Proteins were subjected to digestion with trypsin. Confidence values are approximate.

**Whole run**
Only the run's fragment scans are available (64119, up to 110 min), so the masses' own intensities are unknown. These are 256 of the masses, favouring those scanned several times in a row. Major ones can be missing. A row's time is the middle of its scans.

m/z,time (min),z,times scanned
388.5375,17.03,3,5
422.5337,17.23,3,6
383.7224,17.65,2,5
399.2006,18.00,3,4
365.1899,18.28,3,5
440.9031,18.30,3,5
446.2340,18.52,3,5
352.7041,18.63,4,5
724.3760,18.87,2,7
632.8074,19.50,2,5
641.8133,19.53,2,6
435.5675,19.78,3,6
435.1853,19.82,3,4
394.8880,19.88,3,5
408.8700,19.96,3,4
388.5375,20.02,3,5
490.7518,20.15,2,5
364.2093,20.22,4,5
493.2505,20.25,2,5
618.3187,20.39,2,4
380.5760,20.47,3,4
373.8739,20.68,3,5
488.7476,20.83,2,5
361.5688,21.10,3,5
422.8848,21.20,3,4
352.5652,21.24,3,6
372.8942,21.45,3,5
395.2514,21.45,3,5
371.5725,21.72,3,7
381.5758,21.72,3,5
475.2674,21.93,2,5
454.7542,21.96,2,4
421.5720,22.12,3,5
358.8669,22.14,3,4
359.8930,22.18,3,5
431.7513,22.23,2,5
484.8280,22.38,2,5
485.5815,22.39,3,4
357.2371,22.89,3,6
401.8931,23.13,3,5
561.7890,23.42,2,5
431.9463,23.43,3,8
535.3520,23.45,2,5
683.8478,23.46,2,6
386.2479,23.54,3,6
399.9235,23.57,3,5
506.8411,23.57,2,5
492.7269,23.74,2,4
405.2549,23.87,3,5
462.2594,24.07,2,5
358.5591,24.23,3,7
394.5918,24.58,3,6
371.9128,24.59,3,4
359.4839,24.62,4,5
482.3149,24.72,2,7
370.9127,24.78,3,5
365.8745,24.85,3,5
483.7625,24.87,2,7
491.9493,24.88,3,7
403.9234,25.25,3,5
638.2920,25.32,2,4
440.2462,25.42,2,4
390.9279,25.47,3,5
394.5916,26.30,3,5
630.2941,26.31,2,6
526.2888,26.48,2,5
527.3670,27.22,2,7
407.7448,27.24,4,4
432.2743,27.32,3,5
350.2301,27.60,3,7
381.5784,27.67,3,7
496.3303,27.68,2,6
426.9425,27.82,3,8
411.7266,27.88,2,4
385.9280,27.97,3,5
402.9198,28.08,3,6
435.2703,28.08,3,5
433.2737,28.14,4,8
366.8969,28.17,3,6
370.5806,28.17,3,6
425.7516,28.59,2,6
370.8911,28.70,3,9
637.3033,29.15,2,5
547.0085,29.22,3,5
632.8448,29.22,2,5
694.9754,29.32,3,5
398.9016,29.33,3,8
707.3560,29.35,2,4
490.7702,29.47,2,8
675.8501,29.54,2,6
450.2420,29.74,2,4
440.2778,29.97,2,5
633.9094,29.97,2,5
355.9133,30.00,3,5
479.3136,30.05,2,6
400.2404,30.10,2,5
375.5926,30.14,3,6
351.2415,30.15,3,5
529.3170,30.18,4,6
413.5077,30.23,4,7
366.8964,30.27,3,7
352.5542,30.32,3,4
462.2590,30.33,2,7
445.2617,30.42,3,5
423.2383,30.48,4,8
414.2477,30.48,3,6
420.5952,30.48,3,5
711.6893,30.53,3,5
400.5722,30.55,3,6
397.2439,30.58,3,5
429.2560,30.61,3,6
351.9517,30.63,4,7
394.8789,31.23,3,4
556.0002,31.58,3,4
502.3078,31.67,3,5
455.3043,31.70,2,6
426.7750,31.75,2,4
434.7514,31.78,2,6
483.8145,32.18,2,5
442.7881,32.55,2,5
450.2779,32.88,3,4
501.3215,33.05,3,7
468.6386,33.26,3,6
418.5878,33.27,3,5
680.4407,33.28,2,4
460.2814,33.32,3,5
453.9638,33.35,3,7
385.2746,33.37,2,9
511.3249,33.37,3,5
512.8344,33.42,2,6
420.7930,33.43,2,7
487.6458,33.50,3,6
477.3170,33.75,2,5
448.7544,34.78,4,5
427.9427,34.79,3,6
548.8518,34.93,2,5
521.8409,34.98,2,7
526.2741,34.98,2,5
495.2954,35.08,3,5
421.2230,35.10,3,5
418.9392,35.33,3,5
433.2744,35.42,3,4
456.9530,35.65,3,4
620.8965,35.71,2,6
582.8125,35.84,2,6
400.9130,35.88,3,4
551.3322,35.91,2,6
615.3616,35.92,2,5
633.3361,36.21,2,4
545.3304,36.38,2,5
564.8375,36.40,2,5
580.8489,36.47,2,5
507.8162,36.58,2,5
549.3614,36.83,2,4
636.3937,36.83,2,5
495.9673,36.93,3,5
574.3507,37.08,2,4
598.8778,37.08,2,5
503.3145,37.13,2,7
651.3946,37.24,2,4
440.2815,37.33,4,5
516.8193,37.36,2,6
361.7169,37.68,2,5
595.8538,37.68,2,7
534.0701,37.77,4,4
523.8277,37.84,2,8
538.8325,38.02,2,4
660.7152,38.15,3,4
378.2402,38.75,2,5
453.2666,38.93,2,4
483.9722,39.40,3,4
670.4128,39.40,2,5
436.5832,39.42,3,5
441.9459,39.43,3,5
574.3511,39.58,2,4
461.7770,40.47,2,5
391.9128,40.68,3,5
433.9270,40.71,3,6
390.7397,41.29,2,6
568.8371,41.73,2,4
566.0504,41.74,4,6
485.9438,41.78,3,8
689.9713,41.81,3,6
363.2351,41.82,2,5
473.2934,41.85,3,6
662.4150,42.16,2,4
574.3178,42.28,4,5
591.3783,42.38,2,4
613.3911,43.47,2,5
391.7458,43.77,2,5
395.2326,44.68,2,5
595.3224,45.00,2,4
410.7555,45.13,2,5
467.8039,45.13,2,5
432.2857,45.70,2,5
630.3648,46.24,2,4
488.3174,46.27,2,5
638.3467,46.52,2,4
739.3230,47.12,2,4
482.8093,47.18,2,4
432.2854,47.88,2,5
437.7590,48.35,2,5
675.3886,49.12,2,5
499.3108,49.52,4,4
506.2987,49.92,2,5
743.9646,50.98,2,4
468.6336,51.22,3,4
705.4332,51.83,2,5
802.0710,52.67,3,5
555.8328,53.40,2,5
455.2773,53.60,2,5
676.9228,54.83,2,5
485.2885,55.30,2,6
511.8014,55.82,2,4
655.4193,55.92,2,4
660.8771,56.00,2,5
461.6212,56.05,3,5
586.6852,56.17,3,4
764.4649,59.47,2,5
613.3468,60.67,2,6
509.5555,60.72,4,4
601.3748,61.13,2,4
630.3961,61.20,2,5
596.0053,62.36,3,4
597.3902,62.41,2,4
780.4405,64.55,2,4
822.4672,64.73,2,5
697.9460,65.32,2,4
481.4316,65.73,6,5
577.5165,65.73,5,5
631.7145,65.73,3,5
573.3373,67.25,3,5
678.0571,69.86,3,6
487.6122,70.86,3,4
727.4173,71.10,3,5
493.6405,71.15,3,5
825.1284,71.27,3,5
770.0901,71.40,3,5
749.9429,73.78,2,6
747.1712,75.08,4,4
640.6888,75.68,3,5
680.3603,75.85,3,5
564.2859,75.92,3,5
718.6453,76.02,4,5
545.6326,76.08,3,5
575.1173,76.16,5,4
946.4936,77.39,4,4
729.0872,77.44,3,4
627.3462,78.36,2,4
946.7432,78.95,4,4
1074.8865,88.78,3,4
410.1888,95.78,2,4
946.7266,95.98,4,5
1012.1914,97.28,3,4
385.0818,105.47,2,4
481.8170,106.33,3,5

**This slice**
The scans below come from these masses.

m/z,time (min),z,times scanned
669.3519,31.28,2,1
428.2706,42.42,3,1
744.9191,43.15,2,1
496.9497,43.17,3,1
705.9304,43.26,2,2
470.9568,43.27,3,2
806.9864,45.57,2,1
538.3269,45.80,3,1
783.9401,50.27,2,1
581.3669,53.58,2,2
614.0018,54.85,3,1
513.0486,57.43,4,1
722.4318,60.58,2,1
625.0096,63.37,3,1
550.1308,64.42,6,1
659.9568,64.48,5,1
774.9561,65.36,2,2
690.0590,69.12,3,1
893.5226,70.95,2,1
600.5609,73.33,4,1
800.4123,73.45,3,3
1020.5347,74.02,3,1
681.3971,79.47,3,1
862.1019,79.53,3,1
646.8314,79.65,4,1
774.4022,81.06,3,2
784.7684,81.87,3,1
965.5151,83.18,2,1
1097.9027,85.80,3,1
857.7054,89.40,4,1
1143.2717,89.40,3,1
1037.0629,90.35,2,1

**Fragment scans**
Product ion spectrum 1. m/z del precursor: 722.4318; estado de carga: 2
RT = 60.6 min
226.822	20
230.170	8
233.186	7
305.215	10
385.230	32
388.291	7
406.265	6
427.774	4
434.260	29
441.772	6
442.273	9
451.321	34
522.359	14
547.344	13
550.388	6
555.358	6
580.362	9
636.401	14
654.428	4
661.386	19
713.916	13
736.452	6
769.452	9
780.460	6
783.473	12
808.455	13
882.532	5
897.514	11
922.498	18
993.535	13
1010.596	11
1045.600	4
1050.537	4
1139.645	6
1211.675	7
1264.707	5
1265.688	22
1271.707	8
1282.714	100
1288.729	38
Peak identities:
- 305.215: tag ion
- 406.265: a1
- 434.260: b1
- 451.321: y1
- 522.359: y2
- 547.344: b2
- 636.401: y3
- 661.386: b3
- 713.916: precursor-NH3²⁺
- 780.460: a4
- 783.473: y4
- 808.455: b4
- 897.514: y5
- 922.498: b5
- 993.535: b6
- 1010.596: y6
Shortlist:
* [TMTpro]-ELNFNAK[TMTpro] (90%)
Likely co-fragmented peptide: [TMTpro]-HLVDLYQQQGVEK[TMTpro] (3+, m/z 722.41): b2 555.358, y2 580.362, b3 654.428, y4 736.452, b4 769.452, b6 1045.600

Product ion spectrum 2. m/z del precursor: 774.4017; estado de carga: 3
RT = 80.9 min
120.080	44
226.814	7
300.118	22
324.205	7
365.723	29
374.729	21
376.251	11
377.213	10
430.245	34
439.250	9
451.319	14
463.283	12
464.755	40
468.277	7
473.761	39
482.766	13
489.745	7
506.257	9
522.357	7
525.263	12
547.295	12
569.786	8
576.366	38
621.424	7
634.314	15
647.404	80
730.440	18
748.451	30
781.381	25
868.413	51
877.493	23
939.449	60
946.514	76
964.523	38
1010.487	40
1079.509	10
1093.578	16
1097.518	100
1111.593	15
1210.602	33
Peak identities:
- 120.080: immonium F
- 376.251: b1
- 377.213: y3
- 463.283: b2
- 506.257: y4
- 576.366: b3
- 634.314: y5
- 647.404: b4
- 730.440: b5-H2O
- 748.451: b5
- 781.381: y6
- 868.413: y7
- 877.493: b6
- 939.449: y8
- 946.514: b7-H2O
- 964.523: b7
- 1010.487: y9
- 1079.509: y10-H2O
- 1093.578: b8-H2O
- 1097.518: y10
- 1111.593: b8
- 1210.602: y11
Shortlist:
* [TMTpro]-ASLATESFISAASFQETTR (99%)

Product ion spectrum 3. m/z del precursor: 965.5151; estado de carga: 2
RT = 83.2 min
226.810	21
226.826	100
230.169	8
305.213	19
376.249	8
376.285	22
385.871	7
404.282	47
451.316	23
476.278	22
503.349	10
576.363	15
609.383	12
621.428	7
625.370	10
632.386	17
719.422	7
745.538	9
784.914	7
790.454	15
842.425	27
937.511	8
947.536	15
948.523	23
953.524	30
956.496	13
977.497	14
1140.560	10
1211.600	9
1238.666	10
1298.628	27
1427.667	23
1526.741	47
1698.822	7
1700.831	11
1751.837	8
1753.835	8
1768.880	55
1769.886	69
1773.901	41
Peak identities:
- 305.213: tag ion
- 376.285: a1
- 404.282: b1
- 476.278: y4
- 503.349: b2
- 632.386: b3
- 719.422: b4
- 790.454: b5
- 953.524: b6
- 956.496: precursor-H2O²⁺
- 977.497: y8
- 1140.560: y9
- 1211.600: y10
- 1238.666: b8
- 1298.628: y11
- 1427.667: y12
- 1526.741: y13
Shortlist:
* [TMTpro]-VVESAYWVSELSTR (99%)

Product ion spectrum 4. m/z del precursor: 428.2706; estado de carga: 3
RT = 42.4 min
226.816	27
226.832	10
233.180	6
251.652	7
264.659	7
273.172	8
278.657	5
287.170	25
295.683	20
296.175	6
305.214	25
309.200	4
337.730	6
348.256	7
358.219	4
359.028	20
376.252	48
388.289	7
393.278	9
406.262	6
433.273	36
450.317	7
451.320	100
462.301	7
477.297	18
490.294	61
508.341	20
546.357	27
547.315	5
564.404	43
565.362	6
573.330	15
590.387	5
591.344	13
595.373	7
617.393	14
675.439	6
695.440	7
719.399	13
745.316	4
Peak identities:
- 305.214: tag ion
- 433.273: b1
- 451.320: y1
- 508.341: y2
- 546.357: b2
- 595.373: y3
- 617.393: b3
Shortlist:
* [TMTpro]-QLAASGK[TMTpro] (99%)

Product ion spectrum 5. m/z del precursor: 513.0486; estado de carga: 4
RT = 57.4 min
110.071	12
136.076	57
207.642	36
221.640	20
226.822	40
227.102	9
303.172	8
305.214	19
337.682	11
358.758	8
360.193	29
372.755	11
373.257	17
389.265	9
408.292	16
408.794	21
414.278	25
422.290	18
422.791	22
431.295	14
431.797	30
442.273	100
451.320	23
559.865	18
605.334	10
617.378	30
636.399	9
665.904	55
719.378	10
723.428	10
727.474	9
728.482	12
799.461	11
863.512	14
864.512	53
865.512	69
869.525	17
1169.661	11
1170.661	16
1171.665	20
Peak identities:
- 110.071: immonium H
- 136.076: immonium Y
- 221.640: b1²⁺
- 303.172: b2²⁺
- 305.214: tag ion
- 360.193: b3²⁺
- 389.265: y4²⁺
- 414.278: a1
- 442.273: b1
- 559.865: y7²⁺
- 605.334: b2
- 617.378: y8²⁺
- 665.904: y9²⁺
- 719.378: b3
Shortlist:
* [TMTpro]-HYNPDELVLGK[TMTpro]R (65%)
* [TMTpro]-HYNPDEIVLGK[TMTpro]R (35%)
The sequence fits with Ile and with Leu.

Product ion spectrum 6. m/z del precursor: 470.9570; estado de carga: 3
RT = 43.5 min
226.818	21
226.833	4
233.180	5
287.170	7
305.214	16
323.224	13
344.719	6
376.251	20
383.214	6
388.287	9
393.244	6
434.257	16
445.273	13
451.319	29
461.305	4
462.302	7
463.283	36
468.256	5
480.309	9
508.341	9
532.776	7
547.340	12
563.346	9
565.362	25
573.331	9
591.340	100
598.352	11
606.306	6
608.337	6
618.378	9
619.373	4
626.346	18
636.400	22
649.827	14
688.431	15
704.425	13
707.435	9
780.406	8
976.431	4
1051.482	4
Peak identities:
- 305.214: tag ion
- 376.251: b1
- 445.273: b2-H2O
- 451.319: y1
- 463.283: b2
- 563.346: a3
- 565.362: y2
- 573.331: b3-H2O
- 591.340: b3
- 619.373: y3-NH3
- 636.400: y3
- 704.425: b4
- 707.435: y4
Shortlist:
* [TMTpro]-ASQIAANK[TMTpro] (99%)

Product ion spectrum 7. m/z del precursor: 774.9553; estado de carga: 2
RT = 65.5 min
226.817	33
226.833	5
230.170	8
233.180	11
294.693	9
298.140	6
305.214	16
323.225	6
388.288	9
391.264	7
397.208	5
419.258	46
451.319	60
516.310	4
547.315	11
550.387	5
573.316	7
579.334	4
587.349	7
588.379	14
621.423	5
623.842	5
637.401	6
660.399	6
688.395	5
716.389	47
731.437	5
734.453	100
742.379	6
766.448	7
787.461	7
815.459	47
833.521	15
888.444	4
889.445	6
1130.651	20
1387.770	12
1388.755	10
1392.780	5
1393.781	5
Peak identities:
- 298.140: internal PAE
- 305.214: tag ion
- 391.264: a1
- 397.208: internal PAEV
- 419.258: b1
- 451.319: y1
- 516.310: b2
- 587.349: b3
- 637.401: y2
- 688.395: a4
- 716.389: b4
- 734.453: y3
- 766.448: precursor-NH3²⁺
- 787.461: a5
- 815.459: b5
- 833.521: y4
- 1130.651: y7
Shortlist:
* [TMTpro]-NPAEVPWK[TMTpro] (99%)

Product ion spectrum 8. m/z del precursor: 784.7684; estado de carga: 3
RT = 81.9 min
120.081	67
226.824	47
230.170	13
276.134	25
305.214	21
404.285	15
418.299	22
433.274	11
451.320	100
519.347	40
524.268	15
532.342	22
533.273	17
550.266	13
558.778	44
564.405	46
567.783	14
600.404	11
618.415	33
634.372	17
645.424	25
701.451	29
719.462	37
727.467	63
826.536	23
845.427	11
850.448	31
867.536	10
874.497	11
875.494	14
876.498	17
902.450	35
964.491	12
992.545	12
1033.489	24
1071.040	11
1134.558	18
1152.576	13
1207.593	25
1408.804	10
Peak identities:
- 120.081: immonium F
- 305.214: tag ion
- 404.285: b1
- 451.320: y1
- 564.405: y2
- 634.372: b3
- 727.467: y3
- 826.536: y4
- 850.448: b5
- 964.491: b6
- 1134.558: b8-H2O
- 1152.576: b8
Shortlist:
* [TMTpro]-VETSENTSVFQVYLK[TMTpro] (99%)
Likely co-fragmented peptide: [TMTpro]-QVINDSMDIMGGAGISMGPR (3+, m/z 785.06): b2 532.342, b3 645.424, y9 845.427, b5 874.497, y10 902.450, y11 1033.489, b8 1207.593

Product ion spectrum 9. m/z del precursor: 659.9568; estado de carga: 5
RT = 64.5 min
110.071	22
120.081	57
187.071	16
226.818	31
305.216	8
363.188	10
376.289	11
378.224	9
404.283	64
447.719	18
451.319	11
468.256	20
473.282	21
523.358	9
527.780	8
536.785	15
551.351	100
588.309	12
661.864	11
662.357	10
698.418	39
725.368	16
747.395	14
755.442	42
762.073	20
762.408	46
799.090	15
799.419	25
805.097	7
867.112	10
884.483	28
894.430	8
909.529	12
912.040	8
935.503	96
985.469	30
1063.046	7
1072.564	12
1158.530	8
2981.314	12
Peak identities:
- 110.071: immonium H
- 120.081: immonium F
- 187.071: internal GE
- 305.216: tag ion
- 363.188: y6²⁺
- 376.289: a1
- 404.283: b1
- 468.256: y8²⁺
- 473.282: y4
- 523.358: a2
- 527.780: y9-H2O²⁺
- 536.785: y9²⁺
- 551.351: b2
- 588.309: y5
- 662.357: y14³⁺
- 698.418: b3
- 725.368: y6
- 755.442: b4
- 762.073: y17³⁺
- 762.408: y17³⁺ M+1
- 884.483: b5
- 935.503: y8
- 1072.564: y9
Shortlist:
* [TMTpro]-VFFGEQGELVK[TMTpro]DEHHPLHDLNAR (99%)

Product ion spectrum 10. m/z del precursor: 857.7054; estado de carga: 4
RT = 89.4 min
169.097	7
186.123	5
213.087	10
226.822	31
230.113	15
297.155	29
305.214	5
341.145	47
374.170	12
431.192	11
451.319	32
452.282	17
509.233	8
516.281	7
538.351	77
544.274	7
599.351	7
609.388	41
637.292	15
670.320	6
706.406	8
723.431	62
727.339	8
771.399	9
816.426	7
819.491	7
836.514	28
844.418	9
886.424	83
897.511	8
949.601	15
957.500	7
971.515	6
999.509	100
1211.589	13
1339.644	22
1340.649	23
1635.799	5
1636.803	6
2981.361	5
Peak identities:
- 169.097: internal PA
- 213.087: internal PD
- 297.155: internal QPA
- 305.214: tag ion
- 341.145: internal PDQ
- 374.170: internal PFE
- 431.192: internal PFEG
- 451.319: y1
- 452.282: b1
- 509.233: internal PDQPA
- 538.351: y2
- 544.274: internal PFEGL
- 599.351: b2
- 609.388: y3
- 637.292: internal PDQPAQ
- 670.320: internal PAQPFE
- 706.406: y4-NH3
- 723.431: y4
- 771.399: b4
- 819.491: y5-NH3
- 836.514: y5
- 886.424: b5
- 949.601: y6
- 971.515: a6
- 999.509: b6
- 1211.589: b8
- 1339.644: b9
- 1340.649: b9 M+1
- 1635.799: b12
- 1636.803: b12 M+1
Shortlist:
* [TMTpro]-FFGDDLPDQPAQPFEGLGSGVIINASK[TMTpro] (99%)

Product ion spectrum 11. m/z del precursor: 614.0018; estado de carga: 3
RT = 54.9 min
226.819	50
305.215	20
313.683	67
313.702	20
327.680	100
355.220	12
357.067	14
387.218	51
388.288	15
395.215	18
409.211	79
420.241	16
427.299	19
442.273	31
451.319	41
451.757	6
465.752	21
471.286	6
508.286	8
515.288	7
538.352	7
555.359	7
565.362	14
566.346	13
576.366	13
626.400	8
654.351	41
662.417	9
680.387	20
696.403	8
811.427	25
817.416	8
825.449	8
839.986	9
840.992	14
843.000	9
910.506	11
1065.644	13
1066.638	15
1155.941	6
Peak identities:
- 305.215: tag ion
- 313.702: b3²⁺
- 387.218: b4²⁺
- 442.273: b1
- 451.319: y1
- 508.286: b6²⁺
- 555.359: b2
- 565.362: y2
- 626.400: b3
- 696.403: y3
- 825.449: y4
Shortlist:
* [TMTpro]-HIAM[Oxidation]LEEMNK[TMTpro] (99%)

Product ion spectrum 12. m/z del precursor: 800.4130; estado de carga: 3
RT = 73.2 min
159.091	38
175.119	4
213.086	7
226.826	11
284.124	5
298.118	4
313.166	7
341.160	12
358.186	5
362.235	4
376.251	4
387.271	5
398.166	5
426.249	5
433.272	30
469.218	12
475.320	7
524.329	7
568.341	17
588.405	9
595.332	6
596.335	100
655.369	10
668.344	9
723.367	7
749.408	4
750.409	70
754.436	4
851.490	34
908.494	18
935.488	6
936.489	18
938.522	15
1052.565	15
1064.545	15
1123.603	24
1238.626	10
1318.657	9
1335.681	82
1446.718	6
Peak identities:
- 159.091: immonium W
- 175.119: y1
- 213.086: internal PD
- 284.124: internal PDA
- 341.160: internal PGW
- 362.235: b1
- 387.271: y3
- 398.166: internal PDAN
- 426.249: y7²⁺
- 433.272: b2
- 469.218: internal PGWQ
- 524.329: y4
- 568.341: a3
- 596.335: b3
- 655.369: y5
- 668.344: y12²⁺
- 723.367: y13-H2O²⁺
- 750.409: b5
- 754.436: y6
- 851.490: y7
- 908.494: a6
- 936.489: b6
- 938.522: y8
- 1052.565: y9
- 1064.545: b7
- 1123.603: y10
- 1238.626: y11
- 1318.657: y12-NH3
- 1335.681: y12
- 1446.718: y13-NH3
Shortlist:
* [TMTpro]-GAYPGWQPDANSPVMHLVR (99%)

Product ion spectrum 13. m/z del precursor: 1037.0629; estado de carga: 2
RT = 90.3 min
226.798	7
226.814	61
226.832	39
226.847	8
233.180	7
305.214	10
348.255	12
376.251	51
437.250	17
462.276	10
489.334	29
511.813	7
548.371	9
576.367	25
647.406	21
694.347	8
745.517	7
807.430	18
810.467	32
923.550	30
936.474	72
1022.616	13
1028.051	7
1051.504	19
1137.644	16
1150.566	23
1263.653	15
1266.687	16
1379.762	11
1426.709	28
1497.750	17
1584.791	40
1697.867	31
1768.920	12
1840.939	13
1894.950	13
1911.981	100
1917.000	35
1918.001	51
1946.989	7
Peak identities:
- 305.214: tag ion
- 348.255: a1
- 376.251: b1
- 437.250: y3
- 489.334: b2
- 548.371: a3
- 576.367: b3
- 647.406: b4
- 694.347: y5
- 807.430: y6
- 810.467: b5
- 923.550: b6
- 936.474: y7
- 1022.616: b7
- 1028.051: precursor-H2O²⁺
- 1051.504: y8
- 1137.644: b8
- 1150.566: y9
- 1263.653: y10
- 1266.687: b9
- 1379.762: b10
- 1426.709: y11
- 1497.750: y12
- 1584.791: y13
- 1697.867: y14
Shortlist:
* [TMTpro]-ALSAYLVDEIQEVYR (99%)

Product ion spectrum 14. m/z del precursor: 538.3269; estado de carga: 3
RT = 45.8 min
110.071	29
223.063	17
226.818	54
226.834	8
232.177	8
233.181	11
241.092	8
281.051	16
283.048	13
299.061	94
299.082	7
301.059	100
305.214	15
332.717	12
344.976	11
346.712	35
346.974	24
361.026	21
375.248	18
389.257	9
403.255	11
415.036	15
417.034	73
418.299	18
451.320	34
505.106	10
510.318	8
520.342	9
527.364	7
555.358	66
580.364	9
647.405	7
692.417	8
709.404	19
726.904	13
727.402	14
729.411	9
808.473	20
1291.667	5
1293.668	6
Peak identities:
- 110.071: immonium H
- 305.214: tag ion
- 346.712: b3²⁺
- 403.255: b4²⁺
- 418.299: b1
- 451.320: y1
- 527.364: a2
- 555.358: b2
- 580.364: y2
- 692.417: b3
- 709.404: y3
- 808.473: y4
Shortlist:
* [TMTpro]-LHHLVEEK[TMTpro] (99%)

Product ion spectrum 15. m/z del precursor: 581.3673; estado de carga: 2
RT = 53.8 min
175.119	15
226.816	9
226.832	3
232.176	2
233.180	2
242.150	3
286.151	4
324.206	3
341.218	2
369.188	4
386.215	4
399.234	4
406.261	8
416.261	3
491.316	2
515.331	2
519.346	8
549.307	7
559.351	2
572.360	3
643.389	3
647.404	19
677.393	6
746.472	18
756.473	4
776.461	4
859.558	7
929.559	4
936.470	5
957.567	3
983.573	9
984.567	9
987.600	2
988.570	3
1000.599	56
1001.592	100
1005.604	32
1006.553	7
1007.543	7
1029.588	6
Peak identities:
- 175.119: y1
- 286.151: y2-NH3
- 341.218: internal IQV
- 399.234: y3-NH3
- 406.261: b1
- 416.261: y3
- 515.331: y4
- 519.346: b2
- 572.360: precursor-H2O²⁺
- 643.389: y5
- 647.404: b3
- 746.472: b4
- 756.473: y6
- 859.558: b5
Shortlist:
* [TMTpro]-TIQVLQR (99%)

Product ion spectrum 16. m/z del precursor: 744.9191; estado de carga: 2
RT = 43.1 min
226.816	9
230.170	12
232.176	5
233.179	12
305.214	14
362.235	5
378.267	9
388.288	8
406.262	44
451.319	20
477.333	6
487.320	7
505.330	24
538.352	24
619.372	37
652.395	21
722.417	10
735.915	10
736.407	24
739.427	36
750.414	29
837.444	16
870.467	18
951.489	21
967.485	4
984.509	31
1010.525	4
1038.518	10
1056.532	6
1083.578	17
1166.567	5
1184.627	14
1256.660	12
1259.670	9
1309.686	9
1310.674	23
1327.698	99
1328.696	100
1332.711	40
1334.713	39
Peak identities:
- 305.214: tag ion
- 378.267: a1
- 406.262: b1
- 451.319: y1
- 477.333: a2
- 487.320: b2-H2O
- 505.330: b2
- 538.352: y2
- 619.372: b3
- 652.395: y3
- 722.417: a4
- 735.915: precursor-H2O²⁺
- 736.407: precursor-NH3²⁺
- 739.427: y4
- 750.414: b4
- 837.444: b5
- 870.467: y5
- 951.489: b6
- 967.485: y6-NH3
- 984.509: y6
- 1010.525: a7
- 1038.518: b7
- 1083.578: y7
Shortlist:
* [TMTpro]-TVNMSNSK[TMTpro] (99%)

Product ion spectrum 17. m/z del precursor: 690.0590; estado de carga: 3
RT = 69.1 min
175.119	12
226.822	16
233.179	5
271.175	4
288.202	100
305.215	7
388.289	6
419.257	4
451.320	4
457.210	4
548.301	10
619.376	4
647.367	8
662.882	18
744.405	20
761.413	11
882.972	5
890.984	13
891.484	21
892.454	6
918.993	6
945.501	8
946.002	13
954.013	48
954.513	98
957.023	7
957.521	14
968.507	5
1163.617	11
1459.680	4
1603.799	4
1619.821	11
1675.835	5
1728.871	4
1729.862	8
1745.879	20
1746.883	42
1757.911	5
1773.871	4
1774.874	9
Peak identities:
- 175.119: y1
- 271.175: y2-NH3
- 288.202: y2
- 305.215: tag ion
- 419.257: b1
- 457.210: internal PIMD
- 548.301: b2
- 619.376: a3
- 647.367: b3
- 662.882: b6²⁺
- 744.405: y6
- 761.413: b4
- 890.984: b10²⁺
- 891.484: b10²⁺ M+1
- 892.454: b5
Shortlist:
* [TMTpro]-NEVNMK[TMTpro]PIMDLR (99%)

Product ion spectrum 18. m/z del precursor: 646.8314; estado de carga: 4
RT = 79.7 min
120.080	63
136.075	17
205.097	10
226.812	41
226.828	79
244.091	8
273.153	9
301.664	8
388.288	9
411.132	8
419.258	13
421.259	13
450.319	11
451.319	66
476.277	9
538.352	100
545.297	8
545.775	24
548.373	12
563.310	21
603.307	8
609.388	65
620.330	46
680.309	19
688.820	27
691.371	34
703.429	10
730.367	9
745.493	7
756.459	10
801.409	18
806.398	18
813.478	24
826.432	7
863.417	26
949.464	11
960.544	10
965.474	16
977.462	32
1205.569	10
Peak identities:
- 120.080: immonium F
- 205.097: internal GF
- 244.091: internal GAD
- 419.258: b1
- 451.319: y1
- 476.277: b2
- 538.352: y2
- 545.297: b3-H2O
- 563.310: b3
- 603.307: b4-NH3
- 609.388: y3
- 620.330: b4
- 691.371: b5
- 756.459: y4
- 806.398: b6
- 813.478: y5
- 863.417: b7
- 949.464: a8
- 960.544: y6
- 977.462: b8
- 1205.569: b10
Shortlist:
* [TMTpro]-NGSGADGNLDNGFTFGFASK[TMTpro] (99%)

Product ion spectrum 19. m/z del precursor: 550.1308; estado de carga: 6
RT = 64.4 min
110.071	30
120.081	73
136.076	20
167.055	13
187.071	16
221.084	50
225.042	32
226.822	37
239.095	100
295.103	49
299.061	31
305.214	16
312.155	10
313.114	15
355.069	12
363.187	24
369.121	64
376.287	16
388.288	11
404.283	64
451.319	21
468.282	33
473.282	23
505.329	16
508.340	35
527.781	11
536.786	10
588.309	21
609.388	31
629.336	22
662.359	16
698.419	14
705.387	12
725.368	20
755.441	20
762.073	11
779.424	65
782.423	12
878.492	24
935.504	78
Same neutral mass as scan 9, at another charge and at about the same time. Recurring here: that scan's y4, y5, y6, y6²⁺, y8, y9²⁺, y14³⁺ and y17³⁺.
Peak identities:
- 110.071: immonium H
- 120.081: immonium F
- 305.214: tag ion
- 363.187: y6²⁺
- 376.287: a1
- 404.283: b1
- 473.282: y4
- 527.781: y9-H2O²⁺
- 536.786: y9²⁺
- 588.309: y5
- 629.336: y13³⁺
- 662.359: y14³⁺
- 698.419: b3
- 725.368: y6
- 755.441: b4
- 762.073: y17³⁺
- 935.504: y8
Shortlist:
* [TMTpro]-VFFGEQGELVK[TMTpro]DEHHPLHDLNAR (99%)

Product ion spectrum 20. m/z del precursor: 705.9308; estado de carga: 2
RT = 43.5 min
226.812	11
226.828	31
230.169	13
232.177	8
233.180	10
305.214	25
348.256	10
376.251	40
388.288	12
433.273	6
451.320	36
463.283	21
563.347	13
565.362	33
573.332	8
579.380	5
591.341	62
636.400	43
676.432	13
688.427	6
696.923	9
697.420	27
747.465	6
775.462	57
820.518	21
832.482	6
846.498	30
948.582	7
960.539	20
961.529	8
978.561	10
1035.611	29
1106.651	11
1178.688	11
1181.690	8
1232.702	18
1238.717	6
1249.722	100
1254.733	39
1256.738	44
The same neutral mass as scan 6, at another charge and at about the same time. Recurring here: that scan's b1, b2, b3, y1, y2 and y3.
Peak identities:
- 305.214: tag ion
- 348.256: a1
- 376.251: b1
- 451.320: y1
- 463.283: b2
- 563.347: a3
- 565.362: y2
- 573.332: b3-H2O
- 591.341: b3
- 636.400: y3
- 696.923: precursor-H2O²⁺
- 697.420: precursor-NH3²⁺
- 747.465: a5
- 775.462: b5
- 820.518: y5
- 846.498: b6
- 948.582: y6
- 960.539: b7
- 1035.611: y7
Shortlist:
* [TMTpro]-ASQIAANK[TMTpro] (99%)

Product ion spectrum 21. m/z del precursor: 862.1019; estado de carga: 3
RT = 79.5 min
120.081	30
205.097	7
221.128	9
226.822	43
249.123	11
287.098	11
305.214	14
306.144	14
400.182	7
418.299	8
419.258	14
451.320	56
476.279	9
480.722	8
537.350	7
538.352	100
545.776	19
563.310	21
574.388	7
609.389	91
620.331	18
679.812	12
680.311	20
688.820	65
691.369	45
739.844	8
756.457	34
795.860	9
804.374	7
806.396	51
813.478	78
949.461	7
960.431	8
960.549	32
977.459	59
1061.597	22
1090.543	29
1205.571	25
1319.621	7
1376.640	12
The same neutral mass as scan 18, in a different charge state and at about the same time. The peaks in common include that scan's b8, b10, y1, y2, y3, y4, y5 and y6.
Peak identities:
- 120.081: immonium F
- 205.097: internal GF
- 221.128: internal FT-CO
- 249.123: internal FT
- 287.098: internal DGN
- 305.214: tag ion
- 306.144: internal GFT
- 400.182: internal DGNL
- 419.258: b1
- 451.320: y1
- 476.279: b2
- 538.352: y2
- 563.310: b3
- 609.389: y3
- 620.331: b4
- 691.369: b5
- 756.457: y4
- 806.396: b6
- 813.478: y5
- 949.461: a8
- 960.431: b8-NH3
- 960.549: y6
- 977.459: b8
- 1061.597: y7
- 1090.543: b9
- 1205.571: b10
- 1319.621: b11
- 1376.640: b12
Shortlist:
* [TMTpro]-NGSGADGNLDNGFTFGFASK[TMTpro] (99%)

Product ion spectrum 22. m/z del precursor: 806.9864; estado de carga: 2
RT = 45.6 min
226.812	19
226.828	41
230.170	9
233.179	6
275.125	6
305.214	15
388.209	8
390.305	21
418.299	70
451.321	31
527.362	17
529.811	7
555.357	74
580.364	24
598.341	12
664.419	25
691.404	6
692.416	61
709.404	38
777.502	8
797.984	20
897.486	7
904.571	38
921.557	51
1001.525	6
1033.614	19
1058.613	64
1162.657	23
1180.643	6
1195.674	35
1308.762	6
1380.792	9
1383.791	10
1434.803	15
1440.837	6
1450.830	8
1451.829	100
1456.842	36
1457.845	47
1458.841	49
The same neutral mass as scan 14, at another charge and at about the same time. Recurring here: scan 14's b1, b2, b3, y1, y2 and y3.
Peak identities:
- 275.125: internal HH
- 305.214: tag ion
- 388.209: internal HHL
- 390.305: a1
- 418.299: b1
- 451.321: y1
- 527.362: a2
- 529.811: y6²⁺
- 555.357: b2
- 580.364: y2
- 598.341: y7²⁺
- 664.419: a3
- 692.416: b3
- 709.404: y3
- 797.984: precursor-H2O²⁺
- 904.571: b5
- 921.557: y5
- 1033.614: b6
- 1058.613: y6
- 1162.657: b7
- 1195.674: y7
Shortlist:
* [TMTpro]-LHHLVEEK[TMTpro] (99%)

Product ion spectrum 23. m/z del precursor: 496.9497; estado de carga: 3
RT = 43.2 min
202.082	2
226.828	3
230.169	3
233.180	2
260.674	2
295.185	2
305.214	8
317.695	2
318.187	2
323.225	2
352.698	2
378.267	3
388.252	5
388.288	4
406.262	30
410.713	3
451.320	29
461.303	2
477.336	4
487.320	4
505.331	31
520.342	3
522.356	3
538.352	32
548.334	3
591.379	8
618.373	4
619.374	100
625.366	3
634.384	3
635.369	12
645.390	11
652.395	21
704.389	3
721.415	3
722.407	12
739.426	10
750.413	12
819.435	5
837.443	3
The same neutral mass as scan 16, at another charge and at about the same time. Shared peaks include that scan's b2, b3, b4, b5, y1, y2, y3 and y4.
Peak identities:
- 202.082: internal SN
- 260.674: y2-H2O²⁺
- 305.214: tag ion
- 317.695: y3-H2O²⁺
- 318.187: y3-NH3²⁺
- 378.267: a1
- 406.262: b1
- 451.320: y1
- 477.336: a2
- 487.320: b2-H2O
- 505.331: b2
- 520.342: y2-H2O
- 538.352: y2
- 591.379: a3
- 619.374: b3
- 634.384: y3-H2O
- 635.369: y3-NH3
- 652.395: y3
- 721.415: y4-H2O
- 722.407: y4-NH3
- 739.426: y4
- 750.413: b4
- 819.435: b5-H2O
- 837.443: b5
Shortlist:
* [TMTpro]-TVNMSNSK[TMTpro] (99%)

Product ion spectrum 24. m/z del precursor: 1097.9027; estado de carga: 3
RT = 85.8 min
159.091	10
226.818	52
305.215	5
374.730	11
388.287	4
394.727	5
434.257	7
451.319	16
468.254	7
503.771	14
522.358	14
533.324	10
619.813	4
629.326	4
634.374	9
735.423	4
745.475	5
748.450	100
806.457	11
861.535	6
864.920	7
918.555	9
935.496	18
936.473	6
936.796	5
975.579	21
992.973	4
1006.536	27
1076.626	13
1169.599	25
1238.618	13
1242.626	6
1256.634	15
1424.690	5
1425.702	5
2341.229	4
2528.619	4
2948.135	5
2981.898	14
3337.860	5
Peak identities:
- 159.091: immonium W
- 305.215: tag ion
- 374.730: y4²⁺
- 434.257: b1
- 451.319: y1
- 522.358: y2
- 533.324: b2
- 634.374: b3
- 735.423: b4
- 748.450: y4
- 806.457: b5
- 861.535: y5
- 918.555: y6
- 935.496: b6
- 975.579: y7
- 1006.536: b7
- 1076.626: y8
- 1169.599: b8
- 1238.618: b9-H2O
- 1256.634: b9
- 1424.690: b10-H2O
- 1425.702: b10-H2O M+1
Shortlist:
* [TMTpro]-EVTTAEAYSWTQGSWTLTGGLPEAK[TMTpro] (99%)

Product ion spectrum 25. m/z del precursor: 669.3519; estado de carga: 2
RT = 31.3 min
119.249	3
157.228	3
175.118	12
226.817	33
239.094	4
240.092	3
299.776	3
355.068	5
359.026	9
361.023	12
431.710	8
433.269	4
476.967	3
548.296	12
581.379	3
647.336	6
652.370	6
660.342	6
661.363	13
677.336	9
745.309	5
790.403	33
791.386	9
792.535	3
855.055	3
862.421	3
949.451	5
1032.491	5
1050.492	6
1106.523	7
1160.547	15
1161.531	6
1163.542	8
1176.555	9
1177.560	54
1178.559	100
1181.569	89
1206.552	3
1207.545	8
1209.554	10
Peak identities:
- 175.118: y1
- 433.269: b2
- 548.296: b3
- 660.342: precursor-H2O²⁺
- 661.363: y6
- 677.336: b4
- 790.403: y7
- 791.386: b5
- 862.421: b6
- 949.451: b7
- 1032.491: b8-H2O
- 1050.492: b8
Shortlist:
* [TMTpro]-GADENASTIR (99%)

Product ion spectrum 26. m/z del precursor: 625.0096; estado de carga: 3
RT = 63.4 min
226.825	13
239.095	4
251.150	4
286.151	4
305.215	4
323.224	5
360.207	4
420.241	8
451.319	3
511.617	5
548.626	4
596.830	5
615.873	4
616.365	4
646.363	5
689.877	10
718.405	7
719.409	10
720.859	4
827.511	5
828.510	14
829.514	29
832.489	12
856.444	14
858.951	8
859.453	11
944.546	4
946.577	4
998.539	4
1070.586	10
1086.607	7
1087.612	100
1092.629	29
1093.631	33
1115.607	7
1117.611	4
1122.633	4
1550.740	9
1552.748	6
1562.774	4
Peak identities:
- 305.215: tag ion
- 451.319: y1
- 646.363: y3-NH3
- 719.409: b5
- 832.489: b6
Shortlist:
* [TMTpro]-SGAQAIC[Carbamidomethyl]FAPDK[TMTpro] (50%)

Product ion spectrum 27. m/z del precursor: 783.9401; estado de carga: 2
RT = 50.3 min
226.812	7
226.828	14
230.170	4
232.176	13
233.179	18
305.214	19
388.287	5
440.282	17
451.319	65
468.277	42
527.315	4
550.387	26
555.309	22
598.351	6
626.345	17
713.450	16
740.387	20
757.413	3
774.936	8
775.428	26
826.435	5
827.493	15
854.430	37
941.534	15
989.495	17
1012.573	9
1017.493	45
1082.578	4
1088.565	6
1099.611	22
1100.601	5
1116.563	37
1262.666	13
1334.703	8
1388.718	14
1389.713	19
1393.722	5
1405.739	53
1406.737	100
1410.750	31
Peak identities:
- 305.214: tag ion
- 440.282: a1
- 451.319: y1
- 468.277: b1
- 527.315: a2
- 550.387: y2
- 555.309: b2
- 598.351: a3
- 626.345: b3
- 713.450: y3
- 740.387: b4
- 774.936: precursor-H2O²⁺
- 775.428: precursor-NH3²⁺
- 826.435: a5
- 827.493: y4
- 854.430: b5
- 941.534: y5
- 989.495: a6
- 1012.573: y6
- 1017.493: b6
- 1082.578: y7-NH3
- 1088.565: a7
- 1099.611: y7
- 1116.563: b7
Shortlist:
* [TMTpro]-YSANNYVK[TMTpro] (99%)

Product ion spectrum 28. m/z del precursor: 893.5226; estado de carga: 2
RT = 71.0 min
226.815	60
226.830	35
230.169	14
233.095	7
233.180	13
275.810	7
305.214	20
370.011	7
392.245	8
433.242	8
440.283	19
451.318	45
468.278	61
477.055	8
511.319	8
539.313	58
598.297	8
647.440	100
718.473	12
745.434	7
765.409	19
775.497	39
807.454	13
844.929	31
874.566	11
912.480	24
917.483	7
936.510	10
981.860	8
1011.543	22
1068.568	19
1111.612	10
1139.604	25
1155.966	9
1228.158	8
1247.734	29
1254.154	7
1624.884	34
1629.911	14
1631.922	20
Peak identities:
- 305.214: tag ion
- 440.283: a1
- 451.318: y1
- 468.278: b1
- 511.319: y7²⁺
- 539.313: b2
- 647.440: y3
- 718.473: y4
- 765.409: b4
- 775.497: y5
- 874.566: y6
- 912.480: b5
- 1011.543: b6
- 1068.568: b7
- 1111.612: a8
- 1139.604: b8
- 1247.734: y9
Shortlist:
* [TMTpro]-YAPEFVGAPVK[TMTpro] (99%)

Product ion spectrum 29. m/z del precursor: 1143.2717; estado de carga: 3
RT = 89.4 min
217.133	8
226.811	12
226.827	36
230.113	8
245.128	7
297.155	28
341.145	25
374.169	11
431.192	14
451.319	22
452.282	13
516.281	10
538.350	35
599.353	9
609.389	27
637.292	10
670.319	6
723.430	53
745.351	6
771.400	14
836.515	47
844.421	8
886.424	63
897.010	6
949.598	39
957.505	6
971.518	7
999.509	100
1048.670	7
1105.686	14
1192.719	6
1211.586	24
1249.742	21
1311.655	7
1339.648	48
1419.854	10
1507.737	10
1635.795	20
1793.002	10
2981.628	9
The same neutral mass as scan 10, in a different charge state and at about the same time. The peaks in common include that scan's b9, b12, y1, y2, y3, y4, y5 and y6.
Peak identities:
- 217.133: internal PF-CO
- 245.128: internal PF
- 297.155: internal QPA
- 341.145: internal PDQ
- 374.169: internal PFE
- 431.192: internal PFEG
- 451.319: y1
- 452.282: b1
- 538.350: y2
- 599.353: b2
- 609.389: y3
- 637.292: internal PDQPAQ
- 670.319: internal PAQPFE
- 723.430: y4
- 771.400: b4
- 836.515: y5
- 886.424: b5
- 897.010: y15²⁺
- 949.598: y6
- 971.518: a6
- 999.509: b6
- 1048.670: y7
- 1105.686: y8
- 1192.719: y9
- 1211.586: b8
- 1249.742: y10
- 1311.655: a9
- 1339.648: b9
- 1419.854: y12
- 1507.737: b11
- 1635.795: b12
- 1793.002: y15
Shortlist:
* [TMTpro]-FFGDDLPDQPAQPFEGLGSGVIINASK[TMTpro] (99%)

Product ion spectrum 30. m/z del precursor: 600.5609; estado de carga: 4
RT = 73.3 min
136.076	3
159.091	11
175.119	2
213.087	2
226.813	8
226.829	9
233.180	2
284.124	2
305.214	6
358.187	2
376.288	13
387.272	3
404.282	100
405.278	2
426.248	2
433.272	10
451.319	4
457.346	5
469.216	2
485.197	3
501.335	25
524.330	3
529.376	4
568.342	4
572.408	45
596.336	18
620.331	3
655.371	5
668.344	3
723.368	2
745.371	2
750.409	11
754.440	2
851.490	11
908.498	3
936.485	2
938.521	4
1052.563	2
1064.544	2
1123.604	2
The same neutral mass as scan 12, in a different charge state and at about the same time. Recurring here: that scan's y5, y6, y7, y7²⁺, y8, y9, y10 and y12²⁺.
Peak identities:
- 136.076: immonium Y
- 159.091: immonium W
- 175.119: y1
- 284.124: internal PDA
- 305.214: tag ion
- 387.272: y3
- 405.278: a2
- 426.248: y7²⁺
- 433.272: b2
- 469.216: internal PGWQ
- 485.197: internal PDANS
- 524.330: y4
- 568.342: a3
- 596.336: b3
- 655.371: y5
- 668.344: y12²⁺
- 723.368: y13-H2O²⁺
- 750.409: b5
- 754.440: y6
- 851.490: y7
- 908.498: a6
- 936.485: b6
- 938.521: y8
- 1052.563: y9
- 1064.544: b7
- 1123.604: y10
Shortlist:
* [TMTpro]-GAYPGWQPDANSPVMHLVR (99%)

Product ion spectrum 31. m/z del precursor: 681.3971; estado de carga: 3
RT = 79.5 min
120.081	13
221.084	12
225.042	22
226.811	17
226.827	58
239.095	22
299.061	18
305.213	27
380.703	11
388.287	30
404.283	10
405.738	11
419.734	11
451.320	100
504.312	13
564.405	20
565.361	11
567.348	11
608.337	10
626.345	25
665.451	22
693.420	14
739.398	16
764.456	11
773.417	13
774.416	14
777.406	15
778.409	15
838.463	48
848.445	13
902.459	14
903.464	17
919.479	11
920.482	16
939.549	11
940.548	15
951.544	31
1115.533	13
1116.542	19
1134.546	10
Peak identities:
- 120.081: immonium F
- 305.213: tag ion
- 451.320: y1
- 565.361: y2
- 693.420: y4
- 739.398: b4
- 764.456: y5
- 838.463: b5
- 951.544: b6
Shortlist:
* [TMTpro]-TAFDVILVDAGANK[TMTpro] (99%)

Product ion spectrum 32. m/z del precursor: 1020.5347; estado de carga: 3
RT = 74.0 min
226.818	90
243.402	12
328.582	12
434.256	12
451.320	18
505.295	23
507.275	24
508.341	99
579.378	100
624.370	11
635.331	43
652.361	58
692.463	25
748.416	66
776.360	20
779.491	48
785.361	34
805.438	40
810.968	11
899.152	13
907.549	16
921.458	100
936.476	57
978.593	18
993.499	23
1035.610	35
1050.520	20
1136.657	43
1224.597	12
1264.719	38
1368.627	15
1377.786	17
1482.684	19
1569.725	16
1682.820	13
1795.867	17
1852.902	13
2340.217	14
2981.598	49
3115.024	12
Peak identities:
- 451.320: y1
- 507.275: b2
- 508.341: y2
- 579.378: y3
- 635.331: b4
- 692.463: y4
- 748.416: b5
- 779.491: y5
- 805.438: b6
- 907.549: y6
- 936.476: b7
- 978.593: y7
- 993.499: b8
- 1035.610: y8
- 1050.520: b9
- 1136.657: y9
- 1224.597: b11
- 1264.719: y11
- 1368.627: b13
- 1482.684: b14
- 1569.725: b15
- 1795.867: b17
- 1852.902: b18
Shortlist:
* [TMTpro]-SDGALGMGGSSGSNSLLGATGAQSLAGK[TMTpro] (99%)

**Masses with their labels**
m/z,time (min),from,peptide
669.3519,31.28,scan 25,[TMTpro]-GADENASTIR
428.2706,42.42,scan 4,[TMTpro]-QLAASGK[TMTpro]
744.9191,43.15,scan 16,[TMTpro]-TVNMSNSK[TMTpro]
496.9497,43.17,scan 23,[TMTpro]-TVNMSNSK[TMTpro]
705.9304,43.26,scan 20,[TMTpro]-ASQIAANK[TMTpro]
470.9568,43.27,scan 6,[TMTpro]-ASQIAANK[TMTpro]
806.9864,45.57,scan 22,[TMTpro]-LHHLVEEK[TMTpro]
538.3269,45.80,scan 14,[TMTpro]-LHHLVEEK[TMTpro]
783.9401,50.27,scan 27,[TMTpro]-YSANNYVK[TMTpro]
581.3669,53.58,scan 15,[TMTpro]-TIQVLQR
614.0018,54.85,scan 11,[TMTpro]-HIAM[Oxidation]LEEMNK[TMTpro]
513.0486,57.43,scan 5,[TMTpro]-HYNPDELVLGK[TMTpro]R (I or L uncertain)
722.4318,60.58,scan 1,[TMTpro]-ELNFNAK[TMTpro]
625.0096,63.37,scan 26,[TMTpro]-SGAQAIC[Carbamidomethyl]FAPDK[TMTpro] (uncertain)
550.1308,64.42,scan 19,[TMTpro]-VFFGEQGELVK[TMTpro]DEHHPLHDLNAR
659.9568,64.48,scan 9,[TMTpro]-VFFGEQGELVK[TMTpro]DEHHPLHDLNAR
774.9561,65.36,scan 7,[TMTpro]-NPAEVPWK[TMTpro]
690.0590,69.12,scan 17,[TMTpro]-NEVNMK[TMTpro]PIMDLR
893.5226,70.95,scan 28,[TMTpro]-YAPEFVGAPVK[TMTpro]
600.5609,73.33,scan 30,[TMTpro]-GAYPGWQPDANSPVMHLVR
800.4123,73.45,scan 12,[TMTpro]-GAYPGWQPDANSPVMHLVR
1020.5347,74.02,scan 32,[TMTpro]-SDGALGMGGSSGSNSLLGATGAQSLAGK[TMTpro]
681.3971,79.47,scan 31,[TMTpro]-TAFDVILVDAGANK[TMTpro]
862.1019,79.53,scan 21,[TMTpro]-NGSGADGNLDNGFTFGFASK[TMTpro]
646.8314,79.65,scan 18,[TMTpro]-NGSGADGNLDNGFTFGFASK[TMTpro]
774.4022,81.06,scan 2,[TMTpro]-ASLATESFISAASFQETTR
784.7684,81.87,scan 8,[TMTpro]-VETSENTSVFQVYLK[TMTpro]
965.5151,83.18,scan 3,[TMTpro]-VVESAYWVSELSTR
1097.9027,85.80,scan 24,[TMTpro]-EVTTAEAYSWTQGSWTLTGGLPEAK[TMTpro]
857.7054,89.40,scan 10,[TMTpro]-FFGDDLPDQPAQPFEGLGSGVIINASK[TMTpro]
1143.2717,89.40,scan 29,[TMTpro]-FFGDDLPDQPAQPFEGLGSGVIINASK[TMTpro]
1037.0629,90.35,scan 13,[TMTpro]-ALSAYLVDEIQEVYR